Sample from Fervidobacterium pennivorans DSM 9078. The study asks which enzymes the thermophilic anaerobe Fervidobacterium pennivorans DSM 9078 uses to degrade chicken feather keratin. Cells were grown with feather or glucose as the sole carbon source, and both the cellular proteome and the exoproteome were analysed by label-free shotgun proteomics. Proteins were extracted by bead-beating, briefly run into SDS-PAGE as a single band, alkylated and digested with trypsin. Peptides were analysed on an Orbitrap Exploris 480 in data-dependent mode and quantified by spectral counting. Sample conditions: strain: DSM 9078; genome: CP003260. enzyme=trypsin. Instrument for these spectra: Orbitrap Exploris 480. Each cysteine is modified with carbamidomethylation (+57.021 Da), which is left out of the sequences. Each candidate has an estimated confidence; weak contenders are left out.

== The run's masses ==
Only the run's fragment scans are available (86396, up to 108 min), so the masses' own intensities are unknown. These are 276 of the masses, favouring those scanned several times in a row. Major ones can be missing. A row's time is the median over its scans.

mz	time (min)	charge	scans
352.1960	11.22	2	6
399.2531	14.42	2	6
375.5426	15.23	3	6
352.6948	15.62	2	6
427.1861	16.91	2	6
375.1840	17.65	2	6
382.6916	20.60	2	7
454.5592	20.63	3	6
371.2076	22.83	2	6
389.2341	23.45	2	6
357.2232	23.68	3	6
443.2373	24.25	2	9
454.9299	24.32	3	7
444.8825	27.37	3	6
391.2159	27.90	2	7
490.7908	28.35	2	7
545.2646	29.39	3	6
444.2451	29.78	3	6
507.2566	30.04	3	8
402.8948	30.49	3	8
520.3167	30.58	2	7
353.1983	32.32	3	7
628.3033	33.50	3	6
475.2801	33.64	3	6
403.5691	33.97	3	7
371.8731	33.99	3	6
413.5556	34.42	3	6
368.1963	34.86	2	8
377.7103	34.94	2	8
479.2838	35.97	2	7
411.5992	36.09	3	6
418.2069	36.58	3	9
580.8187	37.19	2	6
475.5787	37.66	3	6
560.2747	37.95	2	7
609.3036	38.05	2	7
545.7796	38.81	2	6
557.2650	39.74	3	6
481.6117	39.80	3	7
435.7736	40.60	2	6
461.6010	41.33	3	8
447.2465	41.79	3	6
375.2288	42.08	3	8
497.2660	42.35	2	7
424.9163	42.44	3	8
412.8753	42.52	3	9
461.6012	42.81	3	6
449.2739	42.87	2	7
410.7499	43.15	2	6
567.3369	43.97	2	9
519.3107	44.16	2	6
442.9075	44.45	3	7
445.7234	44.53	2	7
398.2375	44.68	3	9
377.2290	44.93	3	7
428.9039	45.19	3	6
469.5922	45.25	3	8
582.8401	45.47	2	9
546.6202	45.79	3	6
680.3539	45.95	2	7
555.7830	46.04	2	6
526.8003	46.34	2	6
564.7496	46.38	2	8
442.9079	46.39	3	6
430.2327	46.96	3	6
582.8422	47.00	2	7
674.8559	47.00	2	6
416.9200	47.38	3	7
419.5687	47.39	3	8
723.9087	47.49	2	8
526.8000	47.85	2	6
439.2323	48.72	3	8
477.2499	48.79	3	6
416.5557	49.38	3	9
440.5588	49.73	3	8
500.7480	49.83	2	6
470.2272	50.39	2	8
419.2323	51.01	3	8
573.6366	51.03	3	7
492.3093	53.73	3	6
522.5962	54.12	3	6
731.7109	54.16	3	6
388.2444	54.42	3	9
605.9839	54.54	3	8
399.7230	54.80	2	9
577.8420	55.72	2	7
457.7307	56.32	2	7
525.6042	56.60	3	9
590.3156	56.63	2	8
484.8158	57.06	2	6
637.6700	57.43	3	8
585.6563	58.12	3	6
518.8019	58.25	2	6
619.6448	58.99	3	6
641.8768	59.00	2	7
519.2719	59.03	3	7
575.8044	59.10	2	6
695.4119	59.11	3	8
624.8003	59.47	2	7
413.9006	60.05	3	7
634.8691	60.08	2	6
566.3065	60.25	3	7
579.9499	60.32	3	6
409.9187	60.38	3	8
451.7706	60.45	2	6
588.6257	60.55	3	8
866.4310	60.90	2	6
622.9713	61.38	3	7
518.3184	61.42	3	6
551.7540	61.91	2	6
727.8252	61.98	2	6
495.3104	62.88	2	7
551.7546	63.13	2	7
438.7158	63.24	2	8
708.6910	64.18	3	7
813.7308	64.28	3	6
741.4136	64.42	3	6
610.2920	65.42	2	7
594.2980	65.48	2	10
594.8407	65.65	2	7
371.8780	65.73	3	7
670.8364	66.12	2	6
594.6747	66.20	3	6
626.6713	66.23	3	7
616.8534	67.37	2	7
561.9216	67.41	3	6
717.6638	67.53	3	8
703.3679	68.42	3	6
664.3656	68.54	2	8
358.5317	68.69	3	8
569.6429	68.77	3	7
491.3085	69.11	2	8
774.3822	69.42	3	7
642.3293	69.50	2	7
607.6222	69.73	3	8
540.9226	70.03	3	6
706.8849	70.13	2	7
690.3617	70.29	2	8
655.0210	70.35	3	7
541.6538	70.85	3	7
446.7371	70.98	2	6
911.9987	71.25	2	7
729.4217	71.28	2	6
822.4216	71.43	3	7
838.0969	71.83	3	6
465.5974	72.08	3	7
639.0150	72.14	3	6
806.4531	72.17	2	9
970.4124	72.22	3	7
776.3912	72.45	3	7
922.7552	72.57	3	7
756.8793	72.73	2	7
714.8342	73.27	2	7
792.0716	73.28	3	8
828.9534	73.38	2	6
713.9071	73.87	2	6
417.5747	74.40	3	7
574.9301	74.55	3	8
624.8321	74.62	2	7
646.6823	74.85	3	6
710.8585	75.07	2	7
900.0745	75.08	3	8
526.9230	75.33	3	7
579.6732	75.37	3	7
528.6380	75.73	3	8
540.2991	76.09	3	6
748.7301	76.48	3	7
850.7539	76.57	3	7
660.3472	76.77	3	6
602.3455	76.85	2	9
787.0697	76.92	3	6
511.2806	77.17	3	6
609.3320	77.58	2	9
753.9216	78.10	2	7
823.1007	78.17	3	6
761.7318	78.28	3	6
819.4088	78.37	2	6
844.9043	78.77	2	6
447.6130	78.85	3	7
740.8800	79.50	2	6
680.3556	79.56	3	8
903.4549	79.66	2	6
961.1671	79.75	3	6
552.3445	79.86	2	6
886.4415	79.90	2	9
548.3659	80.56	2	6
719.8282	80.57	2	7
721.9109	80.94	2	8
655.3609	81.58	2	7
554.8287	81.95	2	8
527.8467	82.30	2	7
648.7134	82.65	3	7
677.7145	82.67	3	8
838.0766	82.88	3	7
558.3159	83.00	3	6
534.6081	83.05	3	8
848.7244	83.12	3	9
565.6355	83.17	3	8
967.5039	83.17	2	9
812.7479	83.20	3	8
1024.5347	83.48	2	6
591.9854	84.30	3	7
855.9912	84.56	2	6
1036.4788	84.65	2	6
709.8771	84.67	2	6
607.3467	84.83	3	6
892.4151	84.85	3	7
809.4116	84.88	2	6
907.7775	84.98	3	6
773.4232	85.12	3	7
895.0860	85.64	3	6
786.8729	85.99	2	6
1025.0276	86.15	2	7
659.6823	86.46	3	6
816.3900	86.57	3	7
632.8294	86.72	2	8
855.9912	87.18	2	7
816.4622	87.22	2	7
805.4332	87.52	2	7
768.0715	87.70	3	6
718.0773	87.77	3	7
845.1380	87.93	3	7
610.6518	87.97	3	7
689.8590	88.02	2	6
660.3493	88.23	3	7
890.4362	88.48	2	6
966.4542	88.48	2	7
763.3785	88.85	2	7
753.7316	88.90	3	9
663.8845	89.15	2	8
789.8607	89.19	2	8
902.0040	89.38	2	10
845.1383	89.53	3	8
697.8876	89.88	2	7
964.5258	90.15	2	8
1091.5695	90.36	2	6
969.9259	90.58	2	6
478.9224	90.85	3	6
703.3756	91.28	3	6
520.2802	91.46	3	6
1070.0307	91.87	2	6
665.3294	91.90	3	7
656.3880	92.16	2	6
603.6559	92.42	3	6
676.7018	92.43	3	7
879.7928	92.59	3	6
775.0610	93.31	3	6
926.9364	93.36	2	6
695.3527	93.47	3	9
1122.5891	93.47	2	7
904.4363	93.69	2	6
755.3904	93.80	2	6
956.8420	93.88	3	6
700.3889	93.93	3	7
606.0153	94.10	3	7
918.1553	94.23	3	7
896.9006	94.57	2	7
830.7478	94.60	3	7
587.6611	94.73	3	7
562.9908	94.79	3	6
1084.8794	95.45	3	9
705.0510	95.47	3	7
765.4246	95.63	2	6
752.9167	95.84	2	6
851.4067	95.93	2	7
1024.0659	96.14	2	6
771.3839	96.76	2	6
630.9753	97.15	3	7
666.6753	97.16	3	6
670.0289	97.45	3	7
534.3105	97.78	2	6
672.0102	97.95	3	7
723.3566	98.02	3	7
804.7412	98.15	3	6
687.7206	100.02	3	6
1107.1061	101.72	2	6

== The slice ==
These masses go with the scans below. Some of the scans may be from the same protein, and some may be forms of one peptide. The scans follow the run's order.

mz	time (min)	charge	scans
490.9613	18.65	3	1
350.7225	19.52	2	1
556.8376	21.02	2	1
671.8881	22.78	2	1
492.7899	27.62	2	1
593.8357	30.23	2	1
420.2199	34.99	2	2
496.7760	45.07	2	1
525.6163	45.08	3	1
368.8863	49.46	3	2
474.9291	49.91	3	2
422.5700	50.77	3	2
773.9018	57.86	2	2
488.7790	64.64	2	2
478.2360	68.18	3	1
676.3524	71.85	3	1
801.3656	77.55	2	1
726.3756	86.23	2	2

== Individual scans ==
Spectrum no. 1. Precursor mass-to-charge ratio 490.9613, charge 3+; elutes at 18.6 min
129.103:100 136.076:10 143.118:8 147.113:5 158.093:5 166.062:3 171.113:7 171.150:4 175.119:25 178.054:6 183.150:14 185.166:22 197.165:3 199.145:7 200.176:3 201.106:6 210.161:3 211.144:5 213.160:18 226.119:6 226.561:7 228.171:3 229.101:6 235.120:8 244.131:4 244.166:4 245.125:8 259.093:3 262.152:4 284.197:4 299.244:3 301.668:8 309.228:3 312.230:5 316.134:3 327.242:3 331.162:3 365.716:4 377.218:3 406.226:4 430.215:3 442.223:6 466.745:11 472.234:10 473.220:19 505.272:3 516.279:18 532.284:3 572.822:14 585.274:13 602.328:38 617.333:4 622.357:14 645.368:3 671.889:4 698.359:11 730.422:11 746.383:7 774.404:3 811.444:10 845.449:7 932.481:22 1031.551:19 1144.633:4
Peaks accounted for:
y1-NH3	158.093
y1	175.119
a2	200.176
b2-H2O	210.161
b2-NH3	211.144
b2	228.171
a3	299.244
y5++	301.668
b3-H2O	309.228
internal VVI	312.230
b3	327.242
internal SDK	331.162
y6++	365.716
y3	377.218
y8++	466.745
y4	505.272
y9++	516.279
y10++	572.822
y5	602.328
y11++	622.357
y12++	671.889
y6	730.422
y7	845.449
y8	932.481
y9	1031.551
y10	1144.633
ID: KVVIVSDKPQTTR 0.99
Source protein: GTPase Era (era, H9UA40)

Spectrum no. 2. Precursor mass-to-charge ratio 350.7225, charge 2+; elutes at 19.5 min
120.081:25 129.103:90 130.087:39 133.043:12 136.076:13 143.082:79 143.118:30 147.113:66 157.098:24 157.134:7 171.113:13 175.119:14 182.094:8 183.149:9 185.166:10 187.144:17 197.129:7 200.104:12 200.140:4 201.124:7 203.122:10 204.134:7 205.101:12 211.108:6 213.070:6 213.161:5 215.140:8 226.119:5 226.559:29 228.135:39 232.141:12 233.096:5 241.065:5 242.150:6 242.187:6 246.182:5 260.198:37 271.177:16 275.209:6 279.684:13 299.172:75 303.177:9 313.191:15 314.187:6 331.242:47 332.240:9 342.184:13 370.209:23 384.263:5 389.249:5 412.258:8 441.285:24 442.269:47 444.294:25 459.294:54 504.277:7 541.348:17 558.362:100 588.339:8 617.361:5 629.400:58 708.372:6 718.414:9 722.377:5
Peaks accounted for:
y1-H2O	129.103
y1-NH3	130.087
b2	143.082
internal AV-CO	143.118
y1	147.113
internal AV	171.113
internal QA	200.104
internal VQ-CO	200.140
internal VQ	228.135
b3	242.150
y2-H2O	242.187
y2	260.198
y5++	279.684
internal AVQ	299.172
internal QAL	313.191
b4	370.209
internal VQAL	412.258
y4-H2O	441.285
y4-NH3	442.269
y4	459.294
y5	558.362
y6	629.400
ID: AAVQALK 0.95
Source protein: GTPase Era (era, H9UA40)

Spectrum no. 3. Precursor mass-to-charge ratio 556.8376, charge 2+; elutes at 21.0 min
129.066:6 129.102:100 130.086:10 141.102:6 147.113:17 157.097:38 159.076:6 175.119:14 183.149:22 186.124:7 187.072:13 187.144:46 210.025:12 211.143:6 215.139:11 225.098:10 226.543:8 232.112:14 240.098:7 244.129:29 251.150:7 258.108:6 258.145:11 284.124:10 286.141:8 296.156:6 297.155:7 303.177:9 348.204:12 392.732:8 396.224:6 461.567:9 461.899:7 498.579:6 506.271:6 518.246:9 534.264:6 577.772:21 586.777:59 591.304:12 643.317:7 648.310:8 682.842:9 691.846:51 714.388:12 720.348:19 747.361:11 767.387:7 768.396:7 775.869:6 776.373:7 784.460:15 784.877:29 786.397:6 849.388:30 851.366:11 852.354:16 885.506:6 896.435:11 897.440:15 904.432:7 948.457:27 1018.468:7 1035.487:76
Peaks accounted for:
y1-H2O	129.066
b2-NH3	211.143
y2	244.129
y8	885.506
ID: KVVIVSDKPQ 0.30; else something unlisted 0.70
Source protein: GTPase Era (era, H9UA40), if the peptide is right

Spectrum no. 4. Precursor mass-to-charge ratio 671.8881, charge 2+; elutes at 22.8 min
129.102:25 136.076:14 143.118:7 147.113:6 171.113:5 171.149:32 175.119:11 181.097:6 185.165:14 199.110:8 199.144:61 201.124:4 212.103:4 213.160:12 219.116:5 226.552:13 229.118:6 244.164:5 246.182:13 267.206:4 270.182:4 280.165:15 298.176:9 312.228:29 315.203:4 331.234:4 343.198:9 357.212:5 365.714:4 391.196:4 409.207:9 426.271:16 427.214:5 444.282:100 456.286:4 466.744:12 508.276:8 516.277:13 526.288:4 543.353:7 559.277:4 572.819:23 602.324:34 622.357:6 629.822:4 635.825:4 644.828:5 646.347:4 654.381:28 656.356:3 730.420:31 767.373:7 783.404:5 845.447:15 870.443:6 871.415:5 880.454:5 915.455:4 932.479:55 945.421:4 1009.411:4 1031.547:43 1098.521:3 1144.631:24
Relative to scan 1, the neutral mass is about 128.10 Da lighter. Recurring here: that scan's y7, y8, y8++, y9, y9++, y10, y10++ and y11++. Moved by the same mass: scan 1's b3 to 199.144 (b2 here).
Peaks accounted for:
a2	171.149
y1	175.119
internal VI-CO	185.165
b2	199.144
internal VI	213.160
b3	312.228
y6++	365.714
y8++	466.744
y9++	516.277
y10++	572.819
y5	602.324
y11++	622.357
y6	730.420
y7	845.447
y8-NH3	915.455
y8	932.479
y9	1031.547
y10	1144.631
ID: VVIVSDKPQTTR 0.99
Source protein: GTPase Era (era, H9UA40)

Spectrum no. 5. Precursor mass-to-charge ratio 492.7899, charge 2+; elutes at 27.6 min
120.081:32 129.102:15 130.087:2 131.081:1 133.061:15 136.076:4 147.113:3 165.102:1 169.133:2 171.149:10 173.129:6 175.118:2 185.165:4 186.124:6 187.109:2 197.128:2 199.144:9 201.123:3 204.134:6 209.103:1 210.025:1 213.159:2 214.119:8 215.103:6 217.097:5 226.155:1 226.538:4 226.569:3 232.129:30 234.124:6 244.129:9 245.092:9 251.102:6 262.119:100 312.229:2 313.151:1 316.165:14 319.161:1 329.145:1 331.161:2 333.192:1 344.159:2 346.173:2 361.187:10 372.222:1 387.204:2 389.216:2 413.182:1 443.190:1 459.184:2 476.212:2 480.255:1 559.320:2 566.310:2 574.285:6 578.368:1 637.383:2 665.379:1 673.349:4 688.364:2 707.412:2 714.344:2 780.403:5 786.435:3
Relative to scan 4, the neutral mass is about 358.20 Da lighter. The peaks in common include that scan's b2 and b3. Moved by the same mass: scan 4's y5 to 244.129 (y2 here), y6 to 372.222 (y3 here), y8 to 574.285 (y5 here), y9 to 673.349 (y6 here), y10 to 786.435 (y7 here).
Peaks accounted for:
a2	171.149
b2	199.144
y2	244.129
b3	312.229
y3	372.222
y5	574.285
y6	673.349
y7	786.435
ID: VVIVSDKPQ 0.65; else something unlisted 0.35
Source protein: GTPase Era (era, H9UA40), if the peptide is right

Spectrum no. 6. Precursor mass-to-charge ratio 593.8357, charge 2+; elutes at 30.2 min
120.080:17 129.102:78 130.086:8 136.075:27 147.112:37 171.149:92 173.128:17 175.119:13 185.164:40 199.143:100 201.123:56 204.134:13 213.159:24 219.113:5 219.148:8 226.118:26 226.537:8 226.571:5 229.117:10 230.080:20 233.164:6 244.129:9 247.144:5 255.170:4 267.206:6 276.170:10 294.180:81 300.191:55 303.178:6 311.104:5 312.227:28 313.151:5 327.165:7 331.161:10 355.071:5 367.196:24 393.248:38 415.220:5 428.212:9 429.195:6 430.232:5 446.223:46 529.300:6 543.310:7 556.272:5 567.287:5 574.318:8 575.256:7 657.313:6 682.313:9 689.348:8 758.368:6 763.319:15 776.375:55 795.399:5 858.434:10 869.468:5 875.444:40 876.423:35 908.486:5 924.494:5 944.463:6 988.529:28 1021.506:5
Compared with scan 4, the neutral mass is about 156.10 Da lighter. Shared peaks include scan 4's b2 and b3. Shifted by that mass: scan 4's y5 to 446.223 (y4 here), y6 to 574.318 (y5 here), y7 to 689.348 (y6 here), y8 to 776.375 (y7 here), y9 to 875.444 (y8 here).
Peaks accounted for:
a2	171.149
b2	199.143
internal IVS	300.191
b3	312.227
internal PQT	327.165
y3-H2O	331.161
internal IVSD	415.220
y4-H2O	428.212
y4-NH3	429.195
y4	446.223
y5	574.318
y6	689.348
y7-H2O	758.368
y7	776.375
y8	875.444
y9	988.529
ID: VVIVSDKPQTT 0.99
Source protein: GTPase Era (era, H9UA40)

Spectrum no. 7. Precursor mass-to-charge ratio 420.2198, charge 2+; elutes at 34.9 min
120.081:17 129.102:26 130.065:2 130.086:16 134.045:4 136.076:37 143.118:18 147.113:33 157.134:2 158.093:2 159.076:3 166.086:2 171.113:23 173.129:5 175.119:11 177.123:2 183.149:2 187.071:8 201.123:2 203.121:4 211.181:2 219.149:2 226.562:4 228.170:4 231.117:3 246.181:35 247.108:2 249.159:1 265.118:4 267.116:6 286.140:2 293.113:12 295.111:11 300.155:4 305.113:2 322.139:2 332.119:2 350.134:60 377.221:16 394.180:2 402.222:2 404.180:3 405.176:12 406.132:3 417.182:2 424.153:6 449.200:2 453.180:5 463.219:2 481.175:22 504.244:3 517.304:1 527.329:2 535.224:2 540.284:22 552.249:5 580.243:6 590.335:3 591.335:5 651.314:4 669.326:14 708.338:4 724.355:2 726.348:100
Peaks accounted for:
y1-H2O	129.102
y1-NH3	130.086
immonium Y	136.076
a2	143.118
y1	147.113
internal GE-CO	159.076
b2	171.113
internal GE	187.071
internal MV-CO	203.121
y2-H2O	228.170
internal MV	231.117
y2	246.181
internal EY-CO	265.118
internal YM-CO	267.116
internal EY	293.113
internal YM	295.111
b3	300.155
internal GEY	350.134
y3	377.221
internal YMV	394.180
internal EYM	424.153
b4	463.219
internal GEYM	481.175
y4	540.284
y5-H2O	651.314
y5	669.326
y6-H2O	708.338
y6	726.348
ID: LGEYMVK 0.99
Source protein: GTPase Era (era, H9UA40)

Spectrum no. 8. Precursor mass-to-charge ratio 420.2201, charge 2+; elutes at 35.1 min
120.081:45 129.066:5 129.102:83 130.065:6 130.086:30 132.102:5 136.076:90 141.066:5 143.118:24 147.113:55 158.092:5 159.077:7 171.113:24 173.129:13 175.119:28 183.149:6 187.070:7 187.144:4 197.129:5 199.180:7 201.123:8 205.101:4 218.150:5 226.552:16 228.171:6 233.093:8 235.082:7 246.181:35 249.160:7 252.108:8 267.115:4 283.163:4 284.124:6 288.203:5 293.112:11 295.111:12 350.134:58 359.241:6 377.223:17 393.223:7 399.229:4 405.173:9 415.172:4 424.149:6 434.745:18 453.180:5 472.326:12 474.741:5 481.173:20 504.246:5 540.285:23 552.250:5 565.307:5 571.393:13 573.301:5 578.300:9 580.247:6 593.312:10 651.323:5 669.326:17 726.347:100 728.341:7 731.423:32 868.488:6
Same precursor as scan 7 and at about the same time. The peaks in common include that scan's b2, y1, y2, y3, y4, y5 and y6.
Peaks accounted for:
y1-H2O	129.102
y1-NH3	130.086
immonium Y	136.076
a2	143.118
y1	147.113
internal GE-CO	159.077
b2	171.113
internal GE	187.070
y2-H2O	228.171
y2	246.181
internal YM-CO	267.115
internal EY	293.112
internal YM	295.111
internal GEY	350.134
y3	377.223
internal GEYM	481.173
y4	540.285
y5-H2O	651.323
y5	669.326
y6	726.347
ID: LGEYMVK 0.99
Source protein: GTPase Era (era, H9UA40)

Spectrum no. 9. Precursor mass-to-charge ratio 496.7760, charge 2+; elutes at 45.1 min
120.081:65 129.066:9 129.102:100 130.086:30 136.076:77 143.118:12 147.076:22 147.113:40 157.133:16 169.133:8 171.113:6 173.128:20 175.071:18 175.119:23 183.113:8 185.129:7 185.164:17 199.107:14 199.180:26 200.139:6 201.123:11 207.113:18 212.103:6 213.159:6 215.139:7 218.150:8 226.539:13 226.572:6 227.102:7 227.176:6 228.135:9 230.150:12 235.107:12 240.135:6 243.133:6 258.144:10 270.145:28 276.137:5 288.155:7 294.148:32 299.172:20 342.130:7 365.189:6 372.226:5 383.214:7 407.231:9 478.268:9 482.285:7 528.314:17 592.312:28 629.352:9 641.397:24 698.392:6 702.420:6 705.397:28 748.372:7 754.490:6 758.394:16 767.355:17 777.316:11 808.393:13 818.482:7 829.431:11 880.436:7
Peaks accounted for:
y1-H2O	129.102
y1-NH3	130.086
a2	147.076
y1	147.113
b2	175.071
y2-CH4SO	230.150
b3-H2O	270.145
y2-H2O	276.137
b3	288.155
y2	294.148
internal INA	299.172
y3	407.231
y4	478.268
y5-CH4SO	528.314
y5	592.312
y6-CH4SO	641.397
y6	705.397
y7	818.482
ID: SSIINAIM[+15.9949]K 0.99
Source protein: GTPase Era (era, H9UA40)

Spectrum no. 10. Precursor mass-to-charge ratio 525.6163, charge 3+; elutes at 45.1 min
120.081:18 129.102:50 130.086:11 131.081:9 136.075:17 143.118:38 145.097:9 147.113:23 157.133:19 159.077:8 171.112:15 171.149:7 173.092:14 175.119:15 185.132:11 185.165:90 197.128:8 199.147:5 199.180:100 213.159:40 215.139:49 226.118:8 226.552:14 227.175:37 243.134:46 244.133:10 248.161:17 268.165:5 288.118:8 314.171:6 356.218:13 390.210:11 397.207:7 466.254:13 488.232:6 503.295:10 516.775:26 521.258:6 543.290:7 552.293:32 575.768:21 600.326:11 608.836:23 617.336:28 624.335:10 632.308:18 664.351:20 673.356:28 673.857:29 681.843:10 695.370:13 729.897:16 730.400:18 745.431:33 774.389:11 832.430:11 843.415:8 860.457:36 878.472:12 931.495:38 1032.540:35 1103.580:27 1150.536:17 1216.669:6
Peaks accounted for:
immonium F	120.081
y1-H2O	129.102
y1-NH3	130.086
y1	147.113
a2	185.165
b2	213.159
y2	248.161
y11++	575.768
y6	624.335
y12++	632.308
b13++	664.351
y13++	681.843
y7	695.370
y8	832.430
y11	1150.536
ID: IVVIGCTHAGTAFTK 0.99
Source protein: NAD(FAD)-dependent dehydrogenase (Ferpe_0703, H9UBD3)
Probably co-isolated: ILELATADKNINTR (3+, m/z 524.63): y1 175.119, b2 227.175, b3 356.218, y3 390.210, y4 503.295, y5 617.336, y6 745.431, y7 860.457, y8 931.495, y9 1032.540, y10 1103.580, y11 1216.669

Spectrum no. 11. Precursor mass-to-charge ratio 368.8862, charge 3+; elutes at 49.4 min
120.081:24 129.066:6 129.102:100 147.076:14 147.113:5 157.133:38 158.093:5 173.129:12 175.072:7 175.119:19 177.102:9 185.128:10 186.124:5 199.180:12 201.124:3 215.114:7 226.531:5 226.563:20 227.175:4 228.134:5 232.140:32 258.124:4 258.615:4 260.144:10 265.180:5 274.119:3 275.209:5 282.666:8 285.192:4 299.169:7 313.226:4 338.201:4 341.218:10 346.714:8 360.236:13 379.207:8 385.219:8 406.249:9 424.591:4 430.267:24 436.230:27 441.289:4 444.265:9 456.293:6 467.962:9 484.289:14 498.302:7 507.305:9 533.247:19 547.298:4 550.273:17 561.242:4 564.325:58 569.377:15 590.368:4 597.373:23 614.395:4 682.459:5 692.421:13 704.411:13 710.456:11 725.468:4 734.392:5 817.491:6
Against scan 9, the neutral mass is about 112.10 Da heavier. The peaks in common include scan 9's b2 and y1. Shifted by that mass: that scan's y2 to 406.249 (y3 here), y4 to 590.368 (y5 here), y5 to 704.411 (y6 here), y6 to 817.491 (y7 here).
Peaks accounted for:
y1-H2O	129.102
a2	147.076
y1	147.113
b2	175.072
y2	275.209
y3	406.249
y5	590.368
y6	704.411
y7	817.491
ID: SSIINAIMKK 0.90
Source protein: GTPase Era (era, H9UA40)
Probably co-isolated: MKIAINGFGR (3+, m/z 369.54): y1 175.119, y2 232.140, b2 260.144, y3 379.207, y4 436.230, b4 444.265, y5 550.273, y7 734.392

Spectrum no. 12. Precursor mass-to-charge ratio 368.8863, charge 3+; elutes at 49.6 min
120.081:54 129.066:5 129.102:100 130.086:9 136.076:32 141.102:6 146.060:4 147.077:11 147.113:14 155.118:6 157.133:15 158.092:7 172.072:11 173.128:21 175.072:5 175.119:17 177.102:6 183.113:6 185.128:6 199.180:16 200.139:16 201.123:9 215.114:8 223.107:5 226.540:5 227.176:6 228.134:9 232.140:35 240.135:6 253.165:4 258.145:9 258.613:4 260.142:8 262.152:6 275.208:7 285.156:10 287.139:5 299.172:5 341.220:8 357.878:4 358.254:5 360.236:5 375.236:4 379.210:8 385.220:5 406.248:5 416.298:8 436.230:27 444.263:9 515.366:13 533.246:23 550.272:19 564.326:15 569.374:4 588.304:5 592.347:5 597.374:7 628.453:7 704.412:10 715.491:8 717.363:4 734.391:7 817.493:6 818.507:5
The same precursor as scan 11 and at about the same time. The peaks in common include that scan's b2, y1, y2, y3, y6 and y7.
Peaks accounted for:
y1-H2O	129.102
y1-NH3	130.086
a2	147.077
y1	147.113
b2	175.072
y2	275.208
y3	406.248
y6	704.412
y7	817.493
ID: SSIINAIMKK 0.90
Source protein: GTPase Era (era, H9UA40)
Probably co-isolated: MKIAINGFGR (3+, m/z 369.54): y1 175.119, y2 232.140, b2 260.142, y3 379.210, y4 436.230, b4 444.263, y5 550.272, y7 734.391

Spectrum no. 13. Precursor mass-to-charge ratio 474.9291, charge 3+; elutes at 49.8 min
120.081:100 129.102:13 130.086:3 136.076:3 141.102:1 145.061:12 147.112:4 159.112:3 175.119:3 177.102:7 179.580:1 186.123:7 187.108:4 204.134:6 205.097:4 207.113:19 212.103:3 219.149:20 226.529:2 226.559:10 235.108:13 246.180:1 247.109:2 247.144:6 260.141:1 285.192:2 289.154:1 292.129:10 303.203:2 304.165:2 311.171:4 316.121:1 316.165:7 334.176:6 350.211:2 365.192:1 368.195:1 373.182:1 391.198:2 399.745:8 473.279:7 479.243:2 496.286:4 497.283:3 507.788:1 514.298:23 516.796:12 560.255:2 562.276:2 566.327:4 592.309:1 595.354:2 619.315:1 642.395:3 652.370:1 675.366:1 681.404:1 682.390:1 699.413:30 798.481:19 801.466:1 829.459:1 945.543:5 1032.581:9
Peaks accounted for:
immonium F	120.081
y1-H2O	129.102
y1-NH3	130.086
b2	145.061
y1	147.112
internal GF-CO	177.102
y2-H2O	186.123
y2-NH3	187.108
y2	204.134
internal GF	205.097
internal SF-CO	207.113
internal PN	212.103
internal FV-CO	219.149
internal SF	235.108
internal FV	247.144
y3-H2O	285.192
b3	292.129
y3	303.203
internal GFV	304.165
internal PNV	311.171
internal FVS-H2O	316.165
internal FVS	334.176
y7++	350.211
internal PNVG	368.195
b4-H2O	373.182
b4	391.198
y8++	399.745
y9++	473.279
y10-H2O++	507.788
y5	514.298
y10++	516.796
y11++	566.327
y6	642.395
y7-NH3	682.390
y7	699.413
y8	798.481
y9	945.543
y10	1032.581
ID: SGFVSFVGKPNVGK 0.99
Source protein: GTPase Era (era, H9UA40)

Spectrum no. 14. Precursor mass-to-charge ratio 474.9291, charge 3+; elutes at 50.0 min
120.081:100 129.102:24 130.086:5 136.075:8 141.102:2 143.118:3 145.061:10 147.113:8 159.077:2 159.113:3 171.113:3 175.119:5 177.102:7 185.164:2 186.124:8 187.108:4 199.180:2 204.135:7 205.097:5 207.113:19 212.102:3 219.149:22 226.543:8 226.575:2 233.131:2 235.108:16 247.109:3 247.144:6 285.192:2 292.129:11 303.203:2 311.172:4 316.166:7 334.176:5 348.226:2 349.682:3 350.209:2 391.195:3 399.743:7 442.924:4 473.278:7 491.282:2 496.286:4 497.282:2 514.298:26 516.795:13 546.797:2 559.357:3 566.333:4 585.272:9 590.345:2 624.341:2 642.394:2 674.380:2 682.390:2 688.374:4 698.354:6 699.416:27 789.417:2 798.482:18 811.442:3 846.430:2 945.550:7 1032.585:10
Same precursor as scan 13 and at about the same time. The peaks in common include scan 13's y7++, y8, y8++, y9, y9++, y10, y10++ and y11++.
Peaks accounted for:
immonium F	120.081
y1-H2O	129.102
y1-NH3	130.086
b2	145.061
y1	147.113
internal GF-CO	177.102
y2-H2O	186.124
y2-NH3	187.108
y2	204.135
internal GF	205.097
internal SF-CO	207.113
internal PN	212.102
internal FV-CO	219.149
internal SF	235.108
internal FV	247.144
y3-H2O	285.192
b3	292.129
y3	303.203
internal PNV	311.172
internal FVS-H2O	316.166
internal FVS	334.176
y7++	350.209
b4	391.195
y8++	399.743
y9++	473.278
y5	514.298
y10++	516.795
y11++	566.333
y6	642.394
y7-NH3	682.390
y7	699.416
y8	798.482
y9	945.550
y10	1032.585
ID: SGFVSFVGKPNVGK 0.99
Source protein: GTPase Era (era, H9UA40)

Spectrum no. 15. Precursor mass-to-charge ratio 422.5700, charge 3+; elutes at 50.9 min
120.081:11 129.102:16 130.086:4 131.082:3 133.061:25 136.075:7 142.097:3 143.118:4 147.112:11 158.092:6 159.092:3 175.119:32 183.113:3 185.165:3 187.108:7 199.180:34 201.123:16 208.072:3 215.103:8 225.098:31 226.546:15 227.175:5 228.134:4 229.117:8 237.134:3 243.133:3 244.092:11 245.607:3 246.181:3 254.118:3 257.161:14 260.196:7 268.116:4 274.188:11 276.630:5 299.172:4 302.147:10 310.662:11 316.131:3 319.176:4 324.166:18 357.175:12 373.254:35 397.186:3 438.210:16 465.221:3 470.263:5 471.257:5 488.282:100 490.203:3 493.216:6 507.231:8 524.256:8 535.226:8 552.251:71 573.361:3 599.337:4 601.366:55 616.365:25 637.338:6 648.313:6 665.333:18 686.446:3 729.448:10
Peaks accounted for:
y1-NH3	158.092
y1	175.119
internal DV-CO	187.108
internal LL-CO	199.180
internal LD-CO	201.123
internal DV	215.103
b2	225.098
internal LL	227.175
internal NL	228.134
internal LD	229.117
internal HV	237.134
y2-NH3	257.161
b5-NH3++	268.116
y2	274.188
b5++	276.630
b3	324.166
y3	373.254
b4	438.210
internal HVNN	465.221
y4-NH3	471.257
y4	488.282
a5	524.256
b5-NH3	535.226
b5	552.251
y5	601.366
a6	637.338
b6-NH3	648.313
b6	665.333
ID: SHVNNLLDVVR 0.99
Source protein: GTPase Era (era, H9UA40)

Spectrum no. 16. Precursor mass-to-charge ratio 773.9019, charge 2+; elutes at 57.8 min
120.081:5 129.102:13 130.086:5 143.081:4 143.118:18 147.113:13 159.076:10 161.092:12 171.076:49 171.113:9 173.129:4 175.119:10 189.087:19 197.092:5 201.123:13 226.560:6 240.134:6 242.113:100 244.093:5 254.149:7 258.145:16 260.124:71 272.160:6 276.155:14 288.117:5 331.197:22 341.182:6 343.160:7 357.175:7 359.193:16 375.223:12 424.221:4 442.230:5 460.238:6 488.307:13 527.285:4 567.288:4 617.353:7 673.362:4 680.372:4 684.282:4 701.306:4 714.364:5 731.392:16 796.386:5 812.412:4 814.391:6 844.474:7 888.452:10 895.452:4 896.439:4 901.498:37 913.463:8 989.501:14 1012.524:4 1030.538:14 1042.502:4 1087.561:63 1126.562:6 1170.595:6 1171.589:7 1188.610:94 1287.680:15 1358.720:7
Peaks accounted for:
y1-H2O	129.102
y1-NH3	130.086
internal AV-CO	143.118
y1	147.113
internal SA	159.076
a2	161.092
b2-H2O	171.076
internal AV	171.113
internal VT-CO	173.129
b2	189.087
internal VT	201.123
b3-H2O	242.113
internal NE	244.093
internal AVT-H2O	254.149
y2-H2O	258.145
b3	260.124
internal AVT	272.160
y2	276.155
internal TGE	288.117
a4	331.197
b4-H2O	341.182
internal LNE	357.175
b4	359.193
y3	375.223
b5-H2O	442.230
b5	460.238
y4	488.307
y5	617.353
y6-NH3	714.364
y6	731.392
y7	844.474
y8	901.498
y9-H2O	1012.524
y9	1030.538
y10	1087.561
y11-H2O	1170.595
y11-NH3	1171.589
y11	1188.610
y12	1287.680
y13	1358.720
ID: TSAVTGEGLNELVEK 0.99
Source protein: GTPase Era (era, H9UA40)

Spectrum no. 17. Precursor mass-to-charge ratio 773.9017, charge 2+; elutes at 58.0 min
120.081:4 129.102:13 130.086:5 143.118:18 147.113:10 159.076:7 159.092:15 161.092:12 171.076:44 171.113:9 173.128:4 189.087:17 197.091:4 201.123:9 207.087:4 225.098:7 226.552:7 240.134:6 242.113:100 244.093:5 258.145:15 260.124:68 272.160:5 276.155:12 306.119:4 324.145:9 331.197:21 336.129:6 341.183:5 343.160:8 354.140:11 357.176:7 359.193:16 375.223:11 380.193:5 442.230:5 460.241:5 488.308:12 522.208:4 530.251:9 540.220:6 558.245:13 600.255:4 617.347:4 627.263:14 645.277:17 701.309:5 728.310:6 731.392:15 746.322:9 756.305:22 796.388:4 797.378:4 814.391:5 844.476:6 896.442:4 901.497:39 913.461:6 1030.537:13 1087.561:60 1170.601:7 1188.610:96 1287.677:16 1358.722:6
Same precursor as scan 16 and at about the same time. Shared peaks include that scan's y6, y7, y8, y9, y10, y11, y12 and y13.
Peaks accounted for:
y1-H2O	129.102
y1-NH3	130.086
internal AV-CO	143.118
y1	147.113
internal SA	159.076
a2	161.092
b2-H2O	171.076
internal AV	171.113
internal VT-CO	173.128
b2	189.087
internal VT	201.123
b3-H2O	242.113
internal NE	244.093
y2-H2O	258.145
b3	260.124
internal AVT	272.160
y2	276.155
a4	331.197
b4-H2O	341.183
internal LNE	357.176
b4	359.193
y3	375.223
b5-H2O	442.230
b5	460.241
y4	488.308
y5	617.347
y6	731.392
y7	844.476
y8	901.497
y9	1030.537
y10	1087.561
y11-H2O	1170.601
y11	1188.610
y12	1287.677
y13	1358.722
ID: TSAVTGEGLNELVEK 0.99
Source protein: GTPase Era (era, H9UA40)

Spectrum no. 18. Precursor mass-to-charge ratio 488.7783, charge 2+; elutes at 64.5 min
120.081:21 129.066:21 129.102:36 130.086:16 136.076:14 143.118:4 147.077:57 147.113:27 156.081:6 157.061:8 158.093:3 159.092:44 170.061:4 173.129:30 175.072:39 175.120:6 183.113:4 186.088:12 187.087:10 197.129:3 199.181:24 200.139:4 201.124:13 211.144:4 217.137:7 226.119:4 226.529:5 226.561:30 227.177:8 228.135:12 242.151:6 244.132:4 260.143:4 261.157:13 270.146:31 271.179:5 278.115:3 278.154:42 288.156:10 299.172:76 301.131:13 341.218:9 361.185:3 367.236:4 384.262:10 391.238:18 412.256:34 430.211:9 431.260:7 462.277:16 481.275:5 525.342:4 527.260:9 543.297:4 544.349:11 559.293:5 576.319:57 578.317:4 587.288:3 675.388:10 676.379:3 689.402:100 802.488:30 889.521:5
Against scan 9, the neutral mass is about 16.00 Da lighter. Shared peaks include that scan's b2, b3 and y1. Moved by the same mass: scan 9's y2 to 278.154, y3 to 391.238, y4 to 462.277, y5 to 576.319, y6 to 689.402.
Peaks accounted for:
y1-H2O	129.102
y1-NH3	130.086
a2	147.077
y1	147.113
b2-H2O	157.061
internal NA-CO	158.093
internal SI-CO	173.129
b2	175.072
internal SI-H2O	183.113
internal NA	186.088
internal II-CO	199.181
internal IN-CO	200.139
internal SI	201.124
internal II	227.177
internal IN	228.135
y2-H2O	260.143
b3-H2O	270.146
y2	278.154
b3	288.156
internal INA	299.172
internal IIN	341.218
y3	391.238
internal IINA	412.256
internal NAIM	430.211
y4	462.277
y5-NH3	559.293
y5	576.319
y6	689.402
y7	802.488
y8	889.521
ID: SSIINAIMK 0.99
Source protein: GTPase Era (era, H9UA40)

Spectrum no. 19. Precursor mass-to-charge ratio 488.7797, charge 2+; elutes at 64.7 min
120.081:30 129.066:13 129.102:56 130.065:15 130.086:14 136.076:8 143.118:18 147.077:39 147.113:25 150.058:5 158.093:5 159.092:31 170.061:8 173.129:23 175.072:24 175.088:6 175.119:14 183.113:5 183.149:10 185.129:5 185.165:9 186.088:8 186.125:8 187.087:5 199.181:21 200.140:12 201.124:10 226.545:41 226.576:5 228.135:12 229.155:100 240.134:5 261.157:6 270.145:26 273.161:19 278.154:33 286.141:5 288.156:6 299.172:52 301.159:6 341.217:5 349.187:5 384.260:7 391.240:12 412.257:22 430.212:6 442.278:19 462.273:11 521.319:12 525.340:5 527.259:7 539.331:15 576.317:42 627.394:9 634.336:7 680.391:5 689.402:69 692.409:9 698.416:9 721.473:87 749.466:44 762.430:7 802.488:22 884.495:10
The same precursor as scan 18 and at about the same time. Recurring here: scan 18's b3, y1, y2, y3, y4, y5, y6 and y7.
Peaks accounted for:
y1-H2O	129.102
y1-NH3	130.086
a2	147.077
y1	147.113
b2	175.072
b3-H2O	270.145
y2	278.154
b3	288.156
internal INA	299.172
internal IIN	341.217
y3	391.240
internal IINA	412.257
internal NAIM	430.212
y4	462.273
y5	576.317
y6	689.402
y7	802.488
ID: SSIINAIMK 0.99
Source protein: GTPase Era (era, H9UA40)

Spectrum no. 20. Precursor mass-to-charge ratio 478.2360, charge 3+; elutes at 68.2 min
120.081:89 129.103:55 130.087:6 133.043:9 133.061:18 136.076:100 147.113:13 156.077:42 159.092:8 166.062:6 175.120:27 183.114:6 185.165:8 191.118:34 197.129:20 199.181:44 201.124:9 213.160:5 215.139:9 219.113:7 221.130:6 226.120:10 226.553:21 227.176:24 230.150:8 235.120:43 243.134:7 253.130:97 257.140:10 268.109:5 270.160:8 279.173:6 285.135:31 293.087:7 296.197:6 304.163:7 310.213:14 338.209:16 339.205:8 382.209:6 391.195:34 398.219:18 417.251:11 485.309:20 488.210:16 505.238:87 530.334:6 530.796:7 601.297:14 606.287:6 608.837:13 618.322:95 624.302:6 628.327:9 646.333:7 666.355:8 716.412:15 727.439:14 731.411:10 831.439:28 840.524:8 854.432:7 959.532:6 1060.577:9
Peaks accounted for:
immonium F	120.081
immonium Y	136.076
y1	156.077
y2-H2O	235.120
y2	253.130
b3	398.219
y5-H2O	606.287
y5	624.302
b5-H2O	628.327
b5	646.333
ID: IFHFTYEEIPH 0.99
Source protein: GTPase Era (era, H9UA40)

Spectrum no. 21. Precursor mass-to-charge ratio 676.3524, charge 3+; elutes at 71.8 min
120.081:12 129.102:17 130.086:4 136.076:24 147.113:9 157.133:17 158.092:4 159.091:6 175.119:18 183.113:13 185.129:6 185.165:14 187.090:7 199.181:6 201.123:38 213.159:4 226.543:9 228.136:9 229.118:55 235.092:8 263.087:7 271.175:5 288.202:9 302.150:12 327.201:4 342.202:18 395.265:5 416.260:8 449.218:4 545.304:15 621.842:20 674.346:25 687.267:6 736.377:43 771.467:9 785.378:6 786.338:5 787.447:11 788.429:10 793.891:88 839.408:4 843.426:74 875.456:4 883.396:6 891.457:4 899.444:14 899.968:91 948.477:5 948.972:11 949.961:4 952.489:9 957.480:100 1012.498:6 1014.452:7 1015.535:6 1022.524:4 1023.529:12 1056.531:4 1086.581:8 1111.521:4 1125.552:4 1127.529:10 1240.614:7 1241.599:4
Peaks accounted for:
y1-NH3	158.092
y1	175.119
internal LV-CO	185.165
a2	201.123
internal LV	213.159
b2	229.118
y2-NH3	271.175
y2	288.202
b3	342.202
y3	416.260
y4	545.304
y10++	621.842
y5	674.346
y12++	736.377
y13++	793.891
y14++	843.426
y15-NH3++	891.457
y15++	899.968
y16-H2O++	948.477
y16-NH3++	948.972
y16++	957.480
b9	1012.498
y8	1015.535
y9	1086.581
b10	1127.529
b11	1240.614
ID: IDLVDNDRADLIEEQIR 0.99
Source protein: GTPase Era (era, H9UA40)
Probably co-isolated: GGLVAYLGTNDLR (2+, m/z 674.86): b3 228.136, b4 327.201, y7 788.429, y9 1022.524

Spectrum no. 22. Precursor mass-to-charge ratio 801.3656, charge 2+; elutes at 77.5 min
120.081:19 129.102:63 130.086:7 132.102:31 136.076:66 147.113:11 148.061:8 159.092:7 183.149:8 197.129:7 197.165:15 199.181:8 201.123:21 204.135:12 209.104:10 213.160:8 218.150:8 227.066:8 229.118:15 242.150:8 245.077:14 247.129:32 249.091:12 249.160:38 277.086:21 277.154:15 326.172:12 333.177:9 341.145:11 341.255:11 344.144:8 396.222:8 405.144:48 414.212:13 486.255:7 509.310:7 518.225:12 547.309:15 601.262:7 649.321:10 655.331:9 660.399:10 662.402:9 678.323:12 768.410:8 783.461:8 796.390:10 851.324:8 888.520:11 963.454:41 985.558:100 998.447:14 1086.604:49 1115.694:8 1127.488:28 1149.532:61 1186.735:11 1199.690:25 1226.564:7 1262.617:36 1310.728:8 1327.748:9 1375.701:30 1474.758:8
Peaks accounted for:
immonium F	120.081
y1	132.102
immonium Y	136.076
y2-H2O	229.118
y2	247.129
a2	249.160
b2	277.154
internal DEV	344.144
internal LDKE	486.255
b5	649.321
b6	796.390
b8	998.447
b9	1127.488
b10	1226.564
ID: YLDKEFSDEVEDL 0.99
Source protein: NAD(FAD)-dependent dehydrogenase (Ferpe_0703, H9UBD3)

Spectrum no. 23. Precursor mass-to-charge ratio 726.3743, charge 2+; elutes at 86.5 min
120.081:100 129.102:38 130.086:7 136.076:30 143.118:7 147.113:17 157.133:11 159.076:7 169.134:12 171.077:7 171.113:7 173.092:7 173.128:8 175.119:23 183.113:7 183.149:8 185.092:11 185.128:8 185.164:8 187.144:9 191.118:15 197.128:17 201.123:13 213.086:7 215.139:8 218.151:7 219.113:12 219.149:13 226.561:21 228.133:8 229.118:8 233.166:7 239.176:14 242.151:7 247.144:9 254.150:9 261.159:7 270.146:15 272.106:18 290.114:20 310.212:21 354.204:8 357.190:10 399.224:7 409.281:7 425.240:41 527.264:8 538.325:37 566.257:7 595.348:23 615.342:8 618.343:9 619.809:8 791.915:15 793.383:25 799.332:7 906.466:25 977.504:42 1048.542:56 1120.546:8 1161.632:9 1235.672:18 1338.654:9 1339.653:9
Peaks accounted for:
immonium F	120.081
y1	175.119
b3-H2O	272.106
b3	290.114
b6-H2O	527.264
y4	566.257
y6	793.383
y7	906.466
y8	977.504
y9	1048.542
y10	1161.632
ID: MGTIAAINLFEDR with an M+1 precursor 0.99
Source protein: NAD(FAD)-dependent dehydrogenase (Ferpe_0703, H9UBD3)

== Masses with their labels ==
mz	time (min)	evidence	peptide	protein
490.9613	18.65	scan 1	KVVIVSDKPQTTR	era
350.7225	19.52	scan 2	AAVQALK	era
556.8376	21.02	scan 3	KVVIVSDKPQ (only a guess)	era, if the peptide is right
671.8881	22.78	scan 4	VVIVSDKPQTTR	era
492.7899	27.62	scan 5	VVIVSDKPQ (uncertain)	era, if the peptide is right
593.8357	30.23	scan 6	VVIVSDKPQTT	era
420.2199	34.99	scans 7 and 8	LGEYMVK	era
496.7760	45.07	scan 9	SSIINAIM[+15.9949]K	era
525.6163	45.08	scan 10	IVVIGCTHAGTAFTK	NAD(FAD)-dependent dehydrogenase (H9UBD3)
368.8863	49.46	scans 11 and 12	SSIINAIMKK	era
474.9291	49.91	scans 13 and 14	SGFVSFVGKPNVGK	era
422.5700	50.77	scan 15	SHVNNLLDVVR	era
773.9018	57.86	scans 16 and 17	TSAVTGEGLNELVEK	era
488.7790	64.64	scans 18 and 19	SSIINAIMK	era
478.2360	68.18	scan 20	IFHFTYEEIPH	era
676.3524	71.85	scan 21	IDLVDNDRADLIEEQIR	era
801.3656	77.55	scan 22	YLDKEFSDEVEDL	NAD(FAD)-dependent dehydrogenase (H9UBD3)
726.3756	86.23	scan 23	MGTIAAINLFEDR with an M+1 precursor	NAD(FAD)-dependent dehydrogenase (H9UBD3)

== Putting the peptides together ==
- Scans 1, 2, 4, 6, 7, 8, 9, 11, 12, 13, 14, 15, 16, 17, 18, 19, 20 and 21: 12 peptides of GTPase Era (era, H9UA40). These scans cover residues 3-39, 68-81, 121-163 and 197-207 of its 298 residues. Scans 3 and 5 may belong here too.
- Scans 10, 22 and 23: 3 peptides of NAD(FAD)-dependent dehydrogenase (Ferpe_0703, H9UBD3). These scans cover residues 3-17, 186-198 and 303-315 of its 445 residues.